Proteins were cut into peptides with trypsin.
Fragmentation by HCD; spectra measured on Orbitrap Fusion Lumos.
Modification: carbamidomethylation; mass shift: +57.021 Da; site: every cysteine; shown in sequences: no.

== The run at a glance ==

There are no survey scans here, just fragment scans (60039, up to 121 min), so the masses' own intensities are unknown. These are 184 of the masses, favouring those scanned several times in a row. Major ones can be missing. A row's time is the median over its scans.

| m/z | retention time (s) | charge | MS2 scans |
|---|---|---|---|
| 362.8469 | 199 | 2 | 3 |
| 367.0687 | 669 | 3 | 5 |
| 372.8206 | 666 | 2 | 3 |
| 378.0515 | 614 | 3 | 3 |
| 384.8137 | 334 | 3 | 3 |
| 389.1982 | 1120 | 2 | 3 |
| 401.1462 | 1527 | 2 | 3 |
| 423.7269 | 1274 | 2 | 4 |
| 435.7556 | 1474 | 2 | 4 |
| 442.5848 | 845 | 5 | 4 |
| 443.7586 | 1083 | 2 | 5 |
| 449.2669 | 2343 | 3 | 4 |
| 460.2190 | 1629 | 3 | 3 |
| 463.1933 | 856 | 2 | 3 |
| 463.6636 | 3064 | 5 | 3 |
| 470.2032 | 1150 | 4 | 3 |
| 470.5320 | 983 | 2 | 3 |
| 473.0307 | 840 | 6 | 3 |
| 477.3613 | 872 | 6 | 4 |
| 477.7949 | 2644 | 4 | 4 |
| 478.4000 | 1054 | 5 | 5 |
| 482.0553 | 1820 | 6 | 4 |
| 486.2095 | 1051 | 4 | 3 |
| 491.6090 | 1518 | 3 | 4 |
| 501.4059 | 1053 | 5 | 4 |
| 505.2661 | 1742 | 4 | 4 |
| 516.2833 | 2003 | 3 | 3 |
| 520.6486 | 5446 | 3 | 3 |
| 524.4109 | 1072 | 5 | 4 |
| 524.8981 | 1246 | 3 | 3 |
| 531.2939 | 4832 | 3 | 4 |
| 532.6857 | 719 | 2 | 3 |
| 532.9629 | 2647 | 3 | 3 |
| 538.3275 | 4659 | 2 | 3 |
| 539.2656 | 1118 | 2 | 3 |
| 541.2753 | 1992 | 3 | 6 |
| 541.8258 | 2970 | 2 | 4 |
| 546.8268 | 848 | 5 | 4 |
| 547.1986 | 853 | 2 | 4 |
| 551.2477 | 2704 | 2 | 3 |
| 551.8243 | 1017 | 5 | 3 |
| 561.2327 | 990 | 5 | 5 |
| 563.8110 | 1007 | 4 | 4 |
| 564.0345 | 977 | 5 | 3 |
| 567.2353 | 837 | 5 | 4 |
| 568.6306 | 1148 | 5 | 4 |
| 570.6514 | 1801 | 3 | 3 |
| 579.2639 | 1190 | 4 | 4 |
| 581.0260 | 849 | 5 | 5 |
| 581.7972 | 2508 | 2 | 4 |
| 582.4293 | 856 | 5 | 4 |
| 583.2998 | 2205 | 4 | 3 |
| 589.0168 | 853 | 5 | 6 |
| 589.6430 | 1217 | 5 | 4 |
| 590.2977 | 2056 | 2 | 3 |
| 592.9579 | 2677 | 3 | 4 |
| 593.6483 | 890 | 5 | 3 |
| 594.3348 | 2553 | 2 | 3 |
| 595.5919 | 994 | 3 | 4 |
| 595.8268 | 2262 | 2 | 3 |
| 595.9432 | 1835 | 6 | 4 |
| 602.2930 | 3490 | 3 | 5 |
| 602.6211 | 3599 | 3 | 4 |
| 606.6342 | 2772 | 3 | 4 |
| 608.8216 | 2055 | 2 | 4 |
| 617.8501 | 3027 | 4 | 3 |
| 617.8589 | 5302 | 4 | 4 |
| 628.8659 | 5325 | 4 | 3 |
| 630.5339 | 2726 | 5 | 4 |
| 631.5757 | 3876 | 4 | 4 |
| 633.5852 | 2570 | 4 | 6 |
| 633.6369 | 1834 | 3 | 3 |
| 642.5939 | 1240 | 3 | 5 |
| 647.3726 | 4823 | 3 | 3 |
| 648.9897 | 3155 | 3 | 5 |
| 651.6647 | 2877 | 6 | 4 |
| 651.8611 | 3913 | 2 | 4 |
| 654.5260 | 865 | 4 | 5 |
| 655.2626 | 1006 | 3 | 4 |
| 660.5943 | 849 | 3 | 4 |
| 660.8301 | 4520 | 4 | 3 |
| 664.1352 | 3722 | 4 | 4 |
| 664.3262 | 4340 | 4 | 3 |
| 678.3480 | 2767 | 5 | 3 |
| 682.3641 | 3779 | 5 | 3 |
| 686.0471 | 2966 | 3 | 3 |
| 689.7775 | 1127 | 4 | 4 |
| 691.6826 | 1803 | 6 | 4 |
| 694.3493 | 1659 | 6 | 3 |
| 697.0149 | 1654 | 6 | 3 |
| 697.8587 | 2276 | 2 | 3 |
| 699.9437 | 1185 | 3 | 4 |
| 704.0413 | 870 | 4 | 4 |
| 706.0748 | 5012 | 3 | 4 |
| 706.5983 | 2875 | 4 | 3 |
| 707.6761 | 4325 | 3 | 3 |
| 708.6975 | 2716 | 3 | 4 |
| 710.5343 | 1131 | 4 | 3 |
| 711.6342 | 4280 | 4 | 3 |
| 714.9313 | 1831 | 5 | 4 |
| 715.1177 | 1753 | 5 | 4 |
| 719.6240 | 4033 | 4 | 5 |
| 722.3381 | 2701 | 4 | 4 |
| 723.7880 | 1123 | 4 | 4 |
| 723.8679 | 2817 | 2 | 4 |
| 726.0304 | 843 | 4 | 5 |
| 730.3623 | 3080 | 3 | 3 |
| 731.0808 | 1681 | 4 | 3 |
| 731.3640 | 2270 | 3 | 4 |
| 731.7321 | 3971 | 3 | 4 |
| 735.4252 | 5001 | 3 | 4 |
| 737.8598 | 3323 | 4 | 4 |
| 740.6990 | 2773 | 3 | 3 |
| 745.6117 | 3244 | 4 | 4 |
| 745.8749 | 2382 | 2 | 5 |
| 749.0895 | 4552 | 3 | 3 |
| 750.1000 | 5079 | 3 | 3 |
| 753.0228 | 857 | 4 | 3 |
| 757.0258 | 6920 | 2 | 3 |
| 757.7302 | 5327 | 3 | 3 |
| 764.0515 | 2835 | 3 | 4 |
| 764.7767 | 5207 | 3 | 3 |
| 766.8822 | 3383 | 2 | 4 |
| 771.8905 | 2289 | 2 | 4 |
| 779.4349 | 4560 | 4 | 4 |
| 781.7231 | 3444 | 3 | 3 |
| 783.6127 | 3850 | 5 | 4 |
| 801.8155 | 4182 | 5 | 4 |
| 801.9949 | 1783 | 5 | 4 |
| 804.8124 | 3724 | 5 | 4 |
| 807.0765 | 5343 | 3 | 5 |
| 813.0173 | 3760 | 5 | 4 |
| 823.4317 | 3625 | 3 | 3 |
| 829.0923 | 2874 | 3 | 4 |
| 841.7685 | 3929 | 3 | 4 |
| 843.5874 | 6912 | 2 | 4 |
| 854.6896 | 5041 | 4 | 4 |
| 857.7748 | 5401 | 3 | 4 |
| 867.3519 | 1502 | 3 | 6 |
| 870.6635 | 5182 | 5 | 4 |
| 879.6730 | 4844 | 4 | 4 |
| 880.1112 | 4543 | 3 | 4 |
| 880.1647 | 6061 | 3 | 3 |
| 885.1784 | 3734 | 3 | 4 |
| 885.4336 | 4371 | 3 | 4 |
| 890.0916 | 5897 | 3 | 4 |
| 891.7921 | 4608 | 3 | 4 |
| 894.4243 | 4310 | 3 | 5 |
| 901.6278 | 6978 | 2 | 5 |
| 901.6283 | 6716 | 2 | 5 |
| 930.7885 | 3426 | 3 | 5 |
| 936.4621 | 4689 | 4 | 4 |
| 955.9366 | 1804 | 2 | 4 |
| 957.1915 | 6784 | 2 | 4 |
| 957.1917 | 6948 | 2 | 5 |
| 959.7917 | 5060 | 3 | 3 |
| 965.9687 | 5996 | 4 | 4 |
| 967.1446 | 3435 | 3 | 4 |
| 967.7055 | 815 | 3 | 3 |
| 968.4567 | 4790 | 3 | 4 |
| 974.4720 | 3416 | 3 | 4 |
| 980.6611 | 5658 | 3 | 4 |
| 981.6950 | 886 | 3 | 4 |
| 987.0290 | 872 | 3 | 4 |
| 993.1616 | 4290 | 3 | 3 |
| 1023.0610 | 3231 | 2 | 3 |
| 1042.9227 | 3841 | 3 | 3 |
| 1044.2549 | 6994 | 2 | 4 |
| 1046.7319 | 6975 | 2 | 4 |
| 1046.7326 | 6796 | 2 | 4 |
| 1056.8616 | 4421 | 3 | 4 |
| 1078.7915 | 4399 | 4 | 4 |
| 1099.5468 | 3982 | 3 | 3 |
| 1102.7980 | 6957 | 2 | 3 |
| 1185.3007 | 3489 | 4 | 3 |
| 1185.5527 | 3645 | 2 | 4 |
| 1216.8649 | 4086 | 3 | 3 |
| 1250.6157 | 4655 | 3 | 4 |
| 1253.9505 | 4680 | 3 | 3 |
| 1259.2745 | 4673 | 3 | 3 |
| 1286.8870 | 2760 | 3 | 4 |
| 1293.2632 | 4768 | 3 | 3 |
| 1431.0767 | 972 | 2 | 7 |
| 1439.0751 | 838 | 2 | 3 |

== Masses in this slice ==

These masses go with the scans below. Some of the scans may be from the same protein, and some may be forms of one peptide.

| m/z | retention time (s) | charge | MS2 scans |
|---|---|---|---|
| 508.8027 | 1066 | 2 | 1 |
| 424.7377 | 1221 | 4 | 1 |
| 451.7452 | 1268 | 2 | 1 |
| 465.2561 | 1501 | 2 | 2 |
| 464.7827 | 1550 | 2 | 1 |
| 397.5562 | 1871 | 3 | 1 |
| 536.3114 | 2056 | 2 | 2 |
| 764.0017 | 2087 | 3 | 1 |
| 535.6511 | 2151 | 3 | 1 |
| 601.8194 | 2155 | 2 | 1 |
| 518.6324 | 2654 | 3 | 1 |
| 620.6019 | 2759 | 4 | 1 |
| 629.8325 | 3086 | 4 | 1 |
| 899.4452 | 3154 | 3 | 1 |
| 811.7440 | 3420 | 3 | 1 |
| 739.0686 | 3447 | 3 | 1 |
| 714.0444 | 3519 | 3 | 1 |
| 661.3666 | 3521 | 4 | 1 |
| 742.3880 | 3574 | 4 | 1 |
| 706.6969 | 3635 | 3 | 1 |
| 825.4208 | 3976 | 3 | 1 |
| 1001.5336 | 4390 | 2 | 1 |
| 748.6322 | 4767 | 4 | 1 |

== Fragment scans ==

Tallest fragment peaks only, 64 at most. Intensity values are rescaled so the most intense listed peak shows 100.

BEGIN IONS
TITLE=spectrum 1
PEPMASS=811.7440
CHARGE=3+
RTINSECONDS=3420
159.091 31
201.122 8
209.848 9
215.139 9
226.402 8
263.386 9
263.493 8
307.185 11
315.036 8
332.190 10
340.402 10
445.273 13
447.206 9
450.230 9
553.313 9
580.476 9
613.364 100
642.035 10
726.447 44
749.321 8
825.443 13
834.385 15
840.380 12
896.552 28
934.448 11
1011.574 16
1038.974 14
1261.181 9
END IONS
Matched peaks: 332.190 [y3], 445.273 [y4], 613.364 [y6], 307.185 [y6++], 726.447 [y7], 896.552 [y9], 1011.574 [y10], 834.385 [b7], 201.122 [y2-NH3], 159.091 [immonium W]
Matches:
1. MKVECSVVTSDWDGIIPALNAK: 90%

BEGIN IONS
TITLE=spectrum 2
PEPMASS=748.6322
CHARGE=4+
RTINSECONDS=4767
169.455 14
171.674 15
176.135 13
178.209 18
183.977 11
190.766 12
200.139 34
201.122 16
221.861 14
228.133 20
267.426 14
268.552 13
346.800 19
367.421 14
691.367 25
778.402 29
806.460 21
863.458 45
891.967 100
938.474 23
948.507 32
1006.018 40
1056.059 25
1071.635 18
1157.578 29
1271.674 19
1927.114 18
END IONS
Matched peaks: 691.367 [y5], 1157.578 [y9], 778.402 [y13++], 863.458 [y15++], 891.967 [y16++], 948.507 [y17++], 1006.018 [y18++], 228.133 [b2], 200.139 [a2]
Matches:
1. NLTDYGAFVDLGGIDGLLHITDMAWKR: 90%

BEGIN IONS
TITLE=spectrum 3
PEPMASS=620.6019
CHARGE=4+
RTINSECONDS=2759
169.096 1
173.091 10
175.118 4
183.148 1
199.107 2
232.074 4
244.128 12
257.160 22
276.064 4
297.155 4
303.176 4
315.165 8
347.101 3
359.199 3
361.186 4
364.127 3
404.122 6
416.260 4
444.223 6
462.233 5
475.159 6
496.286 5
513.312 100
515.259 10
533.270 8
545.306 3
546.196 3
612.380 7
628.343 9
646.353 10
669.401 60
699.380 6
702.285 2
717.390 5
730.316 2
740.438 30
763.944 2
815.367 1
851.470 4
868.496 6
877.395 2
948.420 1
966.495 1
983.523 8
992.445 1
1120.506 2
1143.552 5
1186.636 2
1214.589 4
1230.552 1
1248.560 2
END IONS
Matched peaks: nothing assigned
Matches: unassigned
Several fragments fit a peptide of similar m/z: TAAAFALACDQAGVPLQR/3 at m/z 620.65, with 173.091 [b2], 175.118 [y1], 244.128 [b3], 303.176 [y2], 315.165 [b4], 416.260 [y3], 462.233 [b5], 513.312 [y4], 533.270 [b6], 612.380 [y5], 646.353 [b7], 669.401 [y6], 717.390 [b8], 740.438 [y7], 868.496 [y8], 983.523 [y9], 992.445 [b10], 1120.506 [b11], 1143.552 [y10], 1214.589 [y11], 1248.560 [b13]

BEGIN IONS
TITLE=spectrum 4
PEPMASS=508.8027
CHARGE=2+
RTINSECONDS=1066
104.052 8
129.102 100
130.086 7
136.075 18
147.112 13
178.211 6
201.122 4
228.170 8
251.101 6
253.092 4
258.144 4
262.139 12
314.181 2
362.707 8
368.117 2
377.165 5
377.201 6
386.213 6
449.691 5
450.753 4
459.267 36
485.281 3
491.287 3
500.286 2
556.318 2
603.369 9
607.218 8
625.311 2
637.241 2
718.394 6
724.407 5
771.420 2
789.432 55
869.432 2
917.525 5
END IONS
Matched peaks: 147.112 [y1], 377.201 [y3], 603.369 [y5], 718.394 [y6], 789.432 [y7], 917.525 [y8], 459.267 [y8++], 228.170 [b2], 129.102 [y1-H2O], 130.086 [y1-NH3], 258.144 [y2-H2O], 771.420 [y7-H2O], 386.213 [y7-H2O++], 450.753 [y8-NH3++], 500.286 [parent-NH3++]
Matches:
1. VKADLLTEK: 99%

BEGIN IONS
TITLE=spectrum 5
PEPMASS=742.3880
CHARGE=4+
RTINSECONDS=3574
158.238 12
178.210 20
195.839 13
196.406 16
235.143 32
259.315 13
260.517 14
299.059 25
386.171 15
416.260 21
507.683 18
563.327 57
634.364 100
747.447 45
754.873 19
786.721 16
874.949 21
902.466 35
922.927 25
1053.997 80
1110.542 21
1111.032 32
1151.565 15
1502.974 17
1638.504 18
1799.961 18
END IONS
Matched peaks: 416.260 [y3], 563.327 [y4], 634.364 [y5], 747.447 [y6], 874.949 [b17++], 1053.997 [b20++], 1110.542 [b21++], 235.143 [a2]
Matches:
1. VYAGAPHGFAVTHAQQLNEDLLAFLQR: 60%

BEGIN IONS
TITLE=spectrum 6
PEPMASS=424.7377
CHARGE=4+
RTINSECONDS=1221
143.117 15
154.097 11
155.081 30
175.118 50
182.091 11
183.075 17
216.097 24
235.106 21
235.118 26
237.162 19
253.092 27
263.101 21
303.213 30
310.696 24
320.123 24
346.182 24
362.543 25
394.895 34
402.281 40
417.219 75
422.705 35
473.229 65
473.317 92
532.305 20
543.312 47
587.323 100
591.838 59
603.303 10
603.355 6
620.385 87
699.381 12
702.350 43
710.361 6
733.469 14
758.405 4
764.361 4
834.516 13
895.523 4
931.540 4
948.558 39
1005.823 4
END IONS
Matched peaks: 175.118 [y1], 303.213 [y2], 402.281 [y3], 473.317 [y4], 237.162 [y4++], 620.385 [y5], 310.696 [y5++], 733.469 [y6], 834.516 [y7], 948.558 [y8], 543.312 [y9++], 362.543 [y9+++], 591.838 [y10++], 394.895 [y10+++], 699.381 [y12++], 603.355 [y5-NH3], 931.540 [y8-NH3], 182.091 [b2-H2O], 183.075 [b2-NH3], 422.705 [b8-H2O++], 473.229 [b9-H2O++], 603.303 [b11-H2O++], 216.097 [int TN], 235.118 [int PH], 710.361 [int PHNTLF]
Matches:
1. QAVTNPHNTLFAVKR: 99%
Another precursor seems to contribute: FDGLAGNR/2 at m/z 425.21, with 263.101 [b2], 320.123 [b3], 346.182 [y3], 417.219 [y4], 587.323 [y6], 702.350 [y7]

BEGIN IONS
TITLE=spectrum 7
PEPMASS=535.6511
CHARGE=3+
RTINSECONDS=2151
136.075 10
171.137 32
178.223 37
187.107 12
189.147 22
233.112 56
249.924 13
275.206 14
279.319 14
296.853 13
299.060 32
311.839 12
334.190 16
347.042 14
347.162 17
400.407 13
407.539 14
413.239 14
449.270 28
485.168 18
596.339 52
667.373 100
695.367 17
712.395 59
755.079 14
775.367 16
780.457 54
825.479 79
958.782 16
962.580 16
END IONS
Matched peaks: 275.206 [y2], 449.270 [y4], 596.339 [y5], 667.373 [y6], 334.190 [y6++], 780.457 [y7], 712.395 [b7], 825.479 [b8], 413.239 [b8++], 695.367 [b7-NH3]
Matches:
1. KVGEALNLLAFSSKK: 90%

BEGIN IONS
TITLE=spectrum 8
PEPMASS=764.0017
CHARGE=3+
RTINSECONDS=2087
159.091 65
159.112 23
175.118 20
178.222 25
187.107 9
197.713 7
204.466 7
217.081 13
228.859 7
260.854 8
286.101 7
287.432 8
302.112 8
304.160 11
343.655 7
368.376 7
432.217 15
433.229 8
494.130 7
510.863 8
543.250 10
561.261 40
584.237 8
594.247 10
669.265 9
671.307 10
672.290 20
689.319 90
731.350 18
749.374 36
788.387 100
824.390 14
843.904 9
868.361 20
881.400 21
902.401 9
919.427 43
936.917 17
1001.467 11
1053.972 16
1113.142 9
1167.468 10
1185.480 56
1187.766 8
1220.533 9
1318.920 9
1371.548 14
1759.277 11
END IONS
Matched peaks: 175.118 [y1], 304.160 [y2], 432.217 [y3], 561.261 [y4], 689.319 [y5], 788.387 [y6], 919.427 [y7], 1220.533 [y9], 669.265 [b6], 868.361 [b9], 1185.480 [b12], 1371.548 [b13], 543.250 [y4-H2O], 671.307 [y5-H2O], 672.290 [y5-NH3], 902.401 [y7-NH3], 1167.468 [b12-H2O], 584.237 [b12-H2O++], 217.081 [int TD], 302.112 [int DW], 159.091 [immonium W]
Matches:
1. MGEVHDGAATTDWMVQEQER: 99%

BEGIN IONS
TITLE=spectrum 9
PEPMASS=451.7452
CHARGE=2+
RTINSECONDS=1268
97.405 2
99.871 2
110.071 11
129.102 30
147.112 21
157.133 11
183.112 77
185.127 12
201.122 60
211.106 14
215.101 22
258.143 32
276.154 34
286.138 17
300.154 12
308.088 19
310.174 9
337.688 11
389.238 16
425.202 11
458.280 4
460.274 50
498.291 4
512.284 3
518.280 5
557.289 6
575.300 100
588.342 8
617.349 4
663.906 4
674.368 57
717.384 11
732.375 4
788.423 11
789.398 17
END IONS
Matched peaks: 147.112 [y1], 276.154 [y2], 389.238 [y3], 460.274 [y4], 575.300 [y5], 674.368 [y6], 337.688 [y6++], 129.102 [y1-H2O], 258.143 [y2-H2O], 557.289 [y5-H2O], 211.106 [b2-H2O], 310.174 [b3-H2O], 425.202 [b4-H2O], 201.122 [a2], 157.133 [int AI-CO], 185.127 [int AI], 215.101 [int VD], 286.138 [int VDA], 300.154 [int DAI]
Matches:
1. EVVDAIEK: 99%

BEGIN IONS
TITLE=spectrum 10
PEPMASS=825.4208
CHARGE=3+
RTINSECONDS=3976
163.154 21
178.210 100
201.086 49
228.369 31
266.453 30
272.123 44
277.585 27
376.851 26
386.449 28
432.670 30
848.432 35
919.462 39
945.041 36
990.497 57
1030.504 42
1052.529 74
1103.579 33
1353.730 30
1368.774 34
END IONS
Matched peaks: 848.432 [y8], 919.462 [y9], 990.497 [y10], 1103.579 [y11], 1052.529 [y20++], 201.086 [b2], 272.123 [b3]
Matches:
1. AEAVADDETLDKLIAASDAVMVAR: 90%

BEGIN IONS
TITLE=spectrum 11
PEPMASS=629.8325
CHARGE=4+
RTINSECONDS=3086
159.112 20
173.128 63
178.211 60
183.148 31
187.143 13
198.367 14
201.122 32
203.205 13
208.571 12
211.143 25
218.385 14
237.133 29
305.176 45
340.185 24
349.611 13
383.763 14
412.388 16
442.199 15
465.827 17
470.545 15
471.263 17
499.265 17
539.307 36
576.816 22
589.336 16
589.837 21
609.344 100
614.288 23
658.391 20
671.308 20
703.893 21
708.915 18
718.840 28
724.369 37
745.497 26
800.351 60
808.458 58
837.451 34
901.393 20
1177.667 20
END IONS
Matched peaks: 609.344 [y5], 305.176 [y5++], 724.369 [y6], 837.451 [y7], 1177.667 [y11], 589.336 [y11++], 808.458 [y15++], 539.307 [y15+++], 499.265 [b5], 614.288 [b6], 901.393 [b9], 442.199 [b9-H2O++], 718.840 [b15-NH3++], 471.263 [a5], 173.128 [int IS-CO], 183.148 [int PI-CO], 201.122 [int IS], 211.143 [int PI], 340.185 [int PIE], 589.837 [y11++ iso1]
Matches:
1. RTGPSDSEAPIEVGGLLLDPISHR: 90%

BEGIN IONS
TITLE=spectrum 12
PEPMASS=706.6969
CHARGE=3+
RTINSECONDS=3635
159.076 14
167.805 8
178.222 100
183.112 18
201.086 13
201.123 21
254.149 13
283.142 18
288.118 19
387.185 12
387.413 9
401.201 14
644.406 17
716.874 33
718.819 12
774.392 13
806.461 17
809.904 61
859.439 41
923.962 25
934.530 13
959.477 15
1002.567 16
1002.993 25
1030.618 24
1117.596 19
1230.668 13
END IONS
Matched peaks: 644.406 [y5], 1002.567 [y8], 1117.596 [y9], 716.874 [y12++], 774.392 [y13++], 809.904 [y14++], 859.439 [y15++], 923.962 [y16++], 959.477 [y17++], 1002.993 [y18++], 201.123 [b2], 401.201 [b4], 183.112 [b2-H2O], 254.149 [b3-H2O], 159.076 [int SA], 201.086 [int AE], 288.118 [int SAE], 387.185 [int SAEV]
Matches:
1. LSAEVADSDLDNMLEVLRK: 99%

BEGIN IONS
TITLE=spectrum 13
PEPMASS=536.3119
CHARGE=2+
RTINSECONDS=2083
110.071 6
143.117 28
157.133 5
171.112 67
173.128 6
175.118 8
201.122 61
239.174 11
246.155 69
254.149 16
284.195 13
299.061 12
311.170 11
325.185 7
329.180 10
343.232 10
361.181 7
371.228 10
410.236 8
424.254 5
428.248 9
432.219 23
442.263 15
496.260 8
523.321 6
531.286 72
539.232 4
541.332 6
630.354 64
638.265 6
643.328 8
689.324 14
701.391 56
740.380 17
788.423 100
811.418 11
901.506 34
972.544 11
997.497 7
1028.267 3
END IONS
Matched peaks: 175.118 [y1], 246.155 [y2], 361.181 [y3], 432.219 [y4], 531.286 [y5], 630.354 [y6], 701.391 [y7], 788.423 [y8], 901.506 [y9], 972.544 [y10], 171.112 [b2], 284.195 [b3], 371.228 [b4], 442.263 [b5], 541.332 [b6], 424.254 [b5-H2O], 523.321 [b6-H2O], 143.117 [a2], 343.232 [a4], 173.128 [int LS-CO], 201.122 [int LS]
Matches:
1. VALSAVVADAR: 99%

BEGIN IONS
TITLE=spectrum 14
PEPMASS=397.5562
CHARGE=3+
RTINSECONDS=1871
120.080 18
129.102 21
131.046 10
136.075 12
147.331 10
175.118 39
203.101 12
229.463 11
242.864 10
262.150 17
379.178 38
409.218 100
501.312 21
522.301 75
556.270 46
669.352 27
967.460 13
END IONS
Matched peaks: 175.118 [y1], 262.150 [y2], 409.218 [y3], 522.301 [y4], 556.270 [b6], 669.352 [b7], 120.080 [immonium F]
Matches:
1. KDGPSALIFSR: 99%

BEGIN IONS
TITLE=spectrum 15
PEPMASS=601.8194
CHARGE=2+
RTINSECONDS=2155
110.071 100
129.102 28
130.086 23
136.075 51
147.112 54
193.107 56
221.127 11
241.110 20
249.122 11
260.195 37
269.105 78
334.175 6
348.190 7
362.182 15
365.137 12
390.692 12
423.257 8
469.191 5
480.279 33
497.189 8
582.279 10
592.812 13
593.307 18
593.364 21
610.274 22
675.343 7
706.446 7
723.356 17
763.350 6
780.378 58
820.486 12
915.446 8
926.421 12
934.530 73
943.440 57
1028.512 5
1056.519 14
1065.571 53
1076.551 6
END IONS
Matched peaks: 147.112 [y1], 260.195 [y2], 423.257 [y3], 1065.571 [y9], 780.378 [b7], 390.692 [b7++], 943.440 [b8], 1056.519 [b9], 129.102 [y1-H2O], 130.086 [y1-NH3], 763.350 [b7-NH3], 926.421 [b8-NH3], 915.446 [a8], 592.812 [parent-H2O++], 593.307 [parent-NH3++], 110.071 [immonium H], 136.075 [immonium Y]
Matches:
1. HAAAWKDYIK: 65%

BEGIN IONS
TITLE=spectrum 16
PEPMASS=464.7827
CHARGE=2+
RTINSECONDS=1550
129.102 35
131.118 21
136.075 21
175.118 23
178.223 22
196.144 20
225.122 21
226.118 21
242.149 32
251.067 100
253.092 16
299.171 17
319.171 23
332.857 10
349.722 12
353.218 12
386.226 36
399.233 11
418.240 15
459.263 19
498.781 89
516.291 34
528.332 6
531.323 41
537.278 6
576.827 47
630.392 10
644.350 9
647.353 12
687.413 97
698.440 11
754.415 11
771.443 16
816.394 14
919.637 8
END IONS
Matched peaks: 175.118 [y1], 319.171 [y3], 418.240 [y4], 531.323 [y5], 630.392 [y6], 687.413 [y7], 242.149 [b2], 299.171 [b3], 399.233 [y8-H2O++], 225.122 [b2-NH3]
Matches:
1. LQGVLVGSR: 99%

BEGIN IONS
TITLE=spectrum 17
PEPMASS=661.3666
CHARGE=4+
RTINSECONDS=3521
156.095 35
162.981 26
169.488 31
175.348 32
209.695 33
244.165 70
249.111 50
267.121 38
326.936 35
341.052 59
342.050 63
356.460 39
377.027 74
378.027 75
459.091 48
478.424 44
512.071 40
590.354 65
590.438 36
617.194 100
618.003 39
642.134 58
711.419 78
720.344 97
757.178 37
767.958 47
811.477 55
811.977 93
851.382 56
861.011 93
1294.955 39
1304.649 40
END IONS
Matched peaks: 244.165 [y2], 590.354 [y10++], 711.419 [y12++], 767.958 [y13++], 811.477 [y14++], 861.011 [y15++], 720.344 [b6], 851.382 [b7], 811.977 [y14++ iso1]
Matches:
1. KAMFQNMAVSLIEHELIKTTLPK: 90%

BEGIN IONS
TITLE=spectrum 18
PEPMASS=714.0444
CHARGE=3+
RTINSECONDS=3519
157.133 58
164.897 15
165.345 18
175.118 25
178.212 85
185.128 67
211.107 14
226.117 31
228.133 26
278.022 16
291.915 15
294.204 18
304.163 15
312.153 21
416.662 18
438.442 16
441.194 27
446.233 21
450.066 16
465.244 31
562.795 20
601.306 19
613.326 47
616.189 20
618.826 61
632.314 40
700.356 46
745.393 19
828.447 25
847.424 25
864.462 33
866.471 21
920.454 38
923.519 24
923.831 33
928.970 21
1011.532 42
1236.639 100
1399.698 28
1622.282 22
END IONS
Matched peaks: 864.462 [y7], 1011.532 [y8], 1236.639 [y10], 618.826 [y10++], 1399.698 [y11], 700.356 [y11++], 928.970 [y15++], 185.128 [b2], 920.454 [y15-NH3++], 157.133 [a2]
Matches:
1. ALVQESIYPQFMEVVMKK: 90%

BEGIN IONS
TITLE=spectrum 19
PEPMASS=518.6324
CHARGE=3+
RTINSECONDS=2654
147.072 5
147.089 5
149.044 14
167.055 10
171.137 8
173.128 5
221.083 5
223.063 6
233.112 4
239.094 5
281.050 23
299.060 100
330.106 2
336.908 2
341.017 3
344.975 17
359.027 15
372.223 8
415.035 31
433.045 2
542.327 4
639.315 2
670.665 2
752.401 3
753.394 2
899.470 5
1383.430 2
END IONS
Matched peaks: 372.223 [y4], 542.327 [y6], 639.315 [b6], 752.401 [b7], 899.470 [b8]
Matches:
1. NVRPGDLFLAVPGAK: 90%

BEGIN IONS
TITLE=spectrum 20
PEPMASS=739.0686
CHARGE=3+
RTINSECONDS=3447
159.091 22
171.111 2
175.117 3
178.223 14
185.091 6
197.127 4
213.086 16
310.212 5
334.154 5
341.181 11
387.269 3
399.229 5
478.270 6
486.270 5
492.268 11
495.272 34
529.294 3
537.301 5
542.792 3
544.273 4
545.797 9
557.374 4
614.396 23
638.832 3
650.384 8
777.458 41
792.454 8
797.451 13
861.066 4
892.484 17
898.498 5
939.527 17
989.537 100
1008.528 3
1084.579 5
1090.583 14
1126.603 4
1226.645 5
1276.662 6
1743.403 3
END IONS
Matched peaks: nothing assigned
Matches: unassigned

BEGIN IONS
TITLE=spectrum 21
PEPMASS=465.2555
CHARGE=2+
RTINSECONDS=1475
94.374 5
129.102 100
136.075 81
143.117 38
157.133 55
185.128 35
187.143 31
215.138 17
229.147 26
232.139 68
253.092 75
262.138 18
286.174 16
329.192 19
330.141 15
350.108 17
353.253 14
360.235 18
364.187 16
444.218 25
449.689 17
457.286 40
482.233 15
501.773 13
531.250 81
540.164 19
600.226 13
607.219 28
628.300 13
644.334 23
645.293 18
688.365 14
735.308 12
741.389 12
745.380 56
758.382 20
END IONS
Matched peaks: 232.139 [y2], 444.218 [y4], 531.250 [y5], 644.334 [y6], 745.380 [y7], 185.128 [b2], 286.174 [b3], 330.141 [y3-NH3], 364.187 [y7-H2O++], 157.133 [a2]
Matches:
1. ALTISPDGR: 99%

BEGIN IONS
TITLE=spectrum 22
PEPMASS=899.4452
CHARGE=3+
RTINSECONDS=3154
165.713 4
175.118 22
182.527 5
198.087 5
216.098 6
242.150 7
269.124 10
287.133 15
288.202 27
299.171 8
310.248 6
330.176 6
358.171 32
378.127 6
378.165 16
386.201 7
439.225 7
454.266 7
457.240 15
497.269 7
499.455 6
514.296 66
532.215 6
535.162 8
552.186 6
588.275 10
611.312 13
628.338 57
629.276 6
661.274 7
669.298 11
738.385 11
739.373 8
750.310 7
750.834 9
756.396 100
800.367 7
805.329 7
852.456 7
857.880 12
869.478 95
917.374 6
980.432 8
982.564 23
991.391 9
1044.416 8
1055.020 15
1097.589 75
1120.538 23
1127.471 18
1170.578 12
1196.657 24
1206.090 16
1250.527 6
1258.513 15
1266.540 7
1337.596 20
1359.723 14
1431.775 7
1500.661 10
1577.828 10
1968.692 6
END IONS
Matched peaks: 175.118 [y1], 288.202 [y2], 514.296 [y4], 628.338 [y5], 756.396 [y6], 869.478 [y7], 982.564 [y8], 1097.589 [y9], 1196.657 [y10], 1359.723 [y11], 1577.828 [y13], 1055.020 [y18++], 1120.538 [y19++], 287.133 [b3], 358.171 [b4], 457.240 [b5], 588.275 [b6], 805.329 [b8], 991.391 [b10], 1266.540 [b12], 1337.596 [b13], 669.298 [b13++], 1500.661 [b14], 750.834 [b14++], 800.367 [b15++], 857.880 [b16++], 497.269 [y4-NH3], 611.312 [y5-NH3], 738.385 [y6-H2O], 739.373 [y6-NH3], 852.456 [y7-NH3], 269.124 [b3-H2O], 439.225 [b5-H2O], 330.176 [a4], 198.087 [int SQ-H2O], 216.098 [int SQ], 242.150 [int LQ], 299.171 [int QAV], 378.165 [int YVD], 386.201 [int SQAV]
Matches:
1. ASQAVMGCGEKFAYVDILQNPEIR: 99%

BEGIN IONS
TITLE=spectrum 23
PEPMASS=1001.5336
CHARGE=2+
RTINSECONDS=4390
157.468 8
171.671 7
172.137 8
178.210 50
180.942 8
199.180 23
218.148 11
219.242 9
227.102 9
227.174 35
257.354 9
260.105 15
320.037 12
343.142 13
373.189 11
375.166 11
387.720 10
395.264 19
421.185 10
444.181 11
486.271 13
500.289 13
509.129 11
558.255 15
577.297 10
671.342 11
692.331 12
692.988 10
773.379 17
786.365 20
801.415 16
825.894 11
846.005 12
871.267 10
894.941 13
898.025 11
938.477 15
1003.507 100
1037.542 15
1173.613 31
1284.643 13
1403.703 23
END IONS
Matched peaks: 218.148 [y2], 577.297 [y5], 692.331 [y6], 1003.507 [y9], 1173.613 [y11], 1403.703 [y13], 227.174 [b2], 486.271 [b4], 1284.643 [y12-H2O], 199.180 [a2], 373.189 [int IVC], 375.166 [int CIT], 558.255 [int PTLDM], 671.342 [int PTLDML]
Matches:
1. LIVCITEGIPTLDMLDAK: 90%

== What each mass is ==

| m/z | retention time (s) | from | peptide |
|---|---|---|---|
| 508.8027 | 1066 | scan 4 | VKADLLTEK |
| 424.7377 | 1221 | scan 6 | QAVTNPHNTLFAVKR |
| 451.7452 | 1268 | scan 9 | EVVDAIEK |
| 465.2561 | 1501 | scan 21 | ALTISPDGR |
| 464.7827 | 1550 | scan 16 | LQGVLVGSR |
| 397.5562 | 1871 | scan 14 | KDGPSALIFSR |
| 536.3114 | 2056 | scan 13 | VALSAVVADAR |
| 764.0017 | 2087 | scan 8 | MGEVHDGAATTDWMVQEQER |
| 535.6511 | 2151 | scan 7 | KVGEALNLLAFSSKK |
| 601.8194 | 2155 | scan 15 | HAAAWKDYIK (uncertain) |
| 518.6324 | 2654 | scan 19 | NVRPGDLFLAVPGAK |
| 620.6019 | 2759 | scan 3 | not assigned |
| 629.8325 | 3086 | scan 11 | RTGPSDSEAPIEVGGLLLDPISHR |
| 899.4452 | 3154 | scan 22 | ASQAVMGCGEKFAYVDILQNPEIR |
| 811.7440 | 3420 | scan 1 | MKVECSVVTSDWDGIIPALNAK |
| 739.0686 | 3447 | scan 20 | not assigned |
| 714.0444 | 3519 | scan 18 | ALVQESIYPQFMEVVMKK |
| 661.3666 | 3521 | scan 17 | KAMFQNMAVSLIEHELIKTTLPK |
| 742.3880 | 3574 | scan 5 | VYAGAPHGFAVTHAQQLNEDLLAFLQR (uncertain) |
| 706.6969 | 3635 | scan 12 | LSAEVADSDLDNMLEVLRK |
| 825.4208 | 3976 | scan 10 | AEAVADDETLDKLIAASDAVMVAR |
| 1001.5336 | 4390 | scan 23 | LIVCITEGIPTLDMLDAK |
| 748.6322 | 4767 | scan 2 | NLTDYGAFVDLGGIDGLLHITDMAWKR |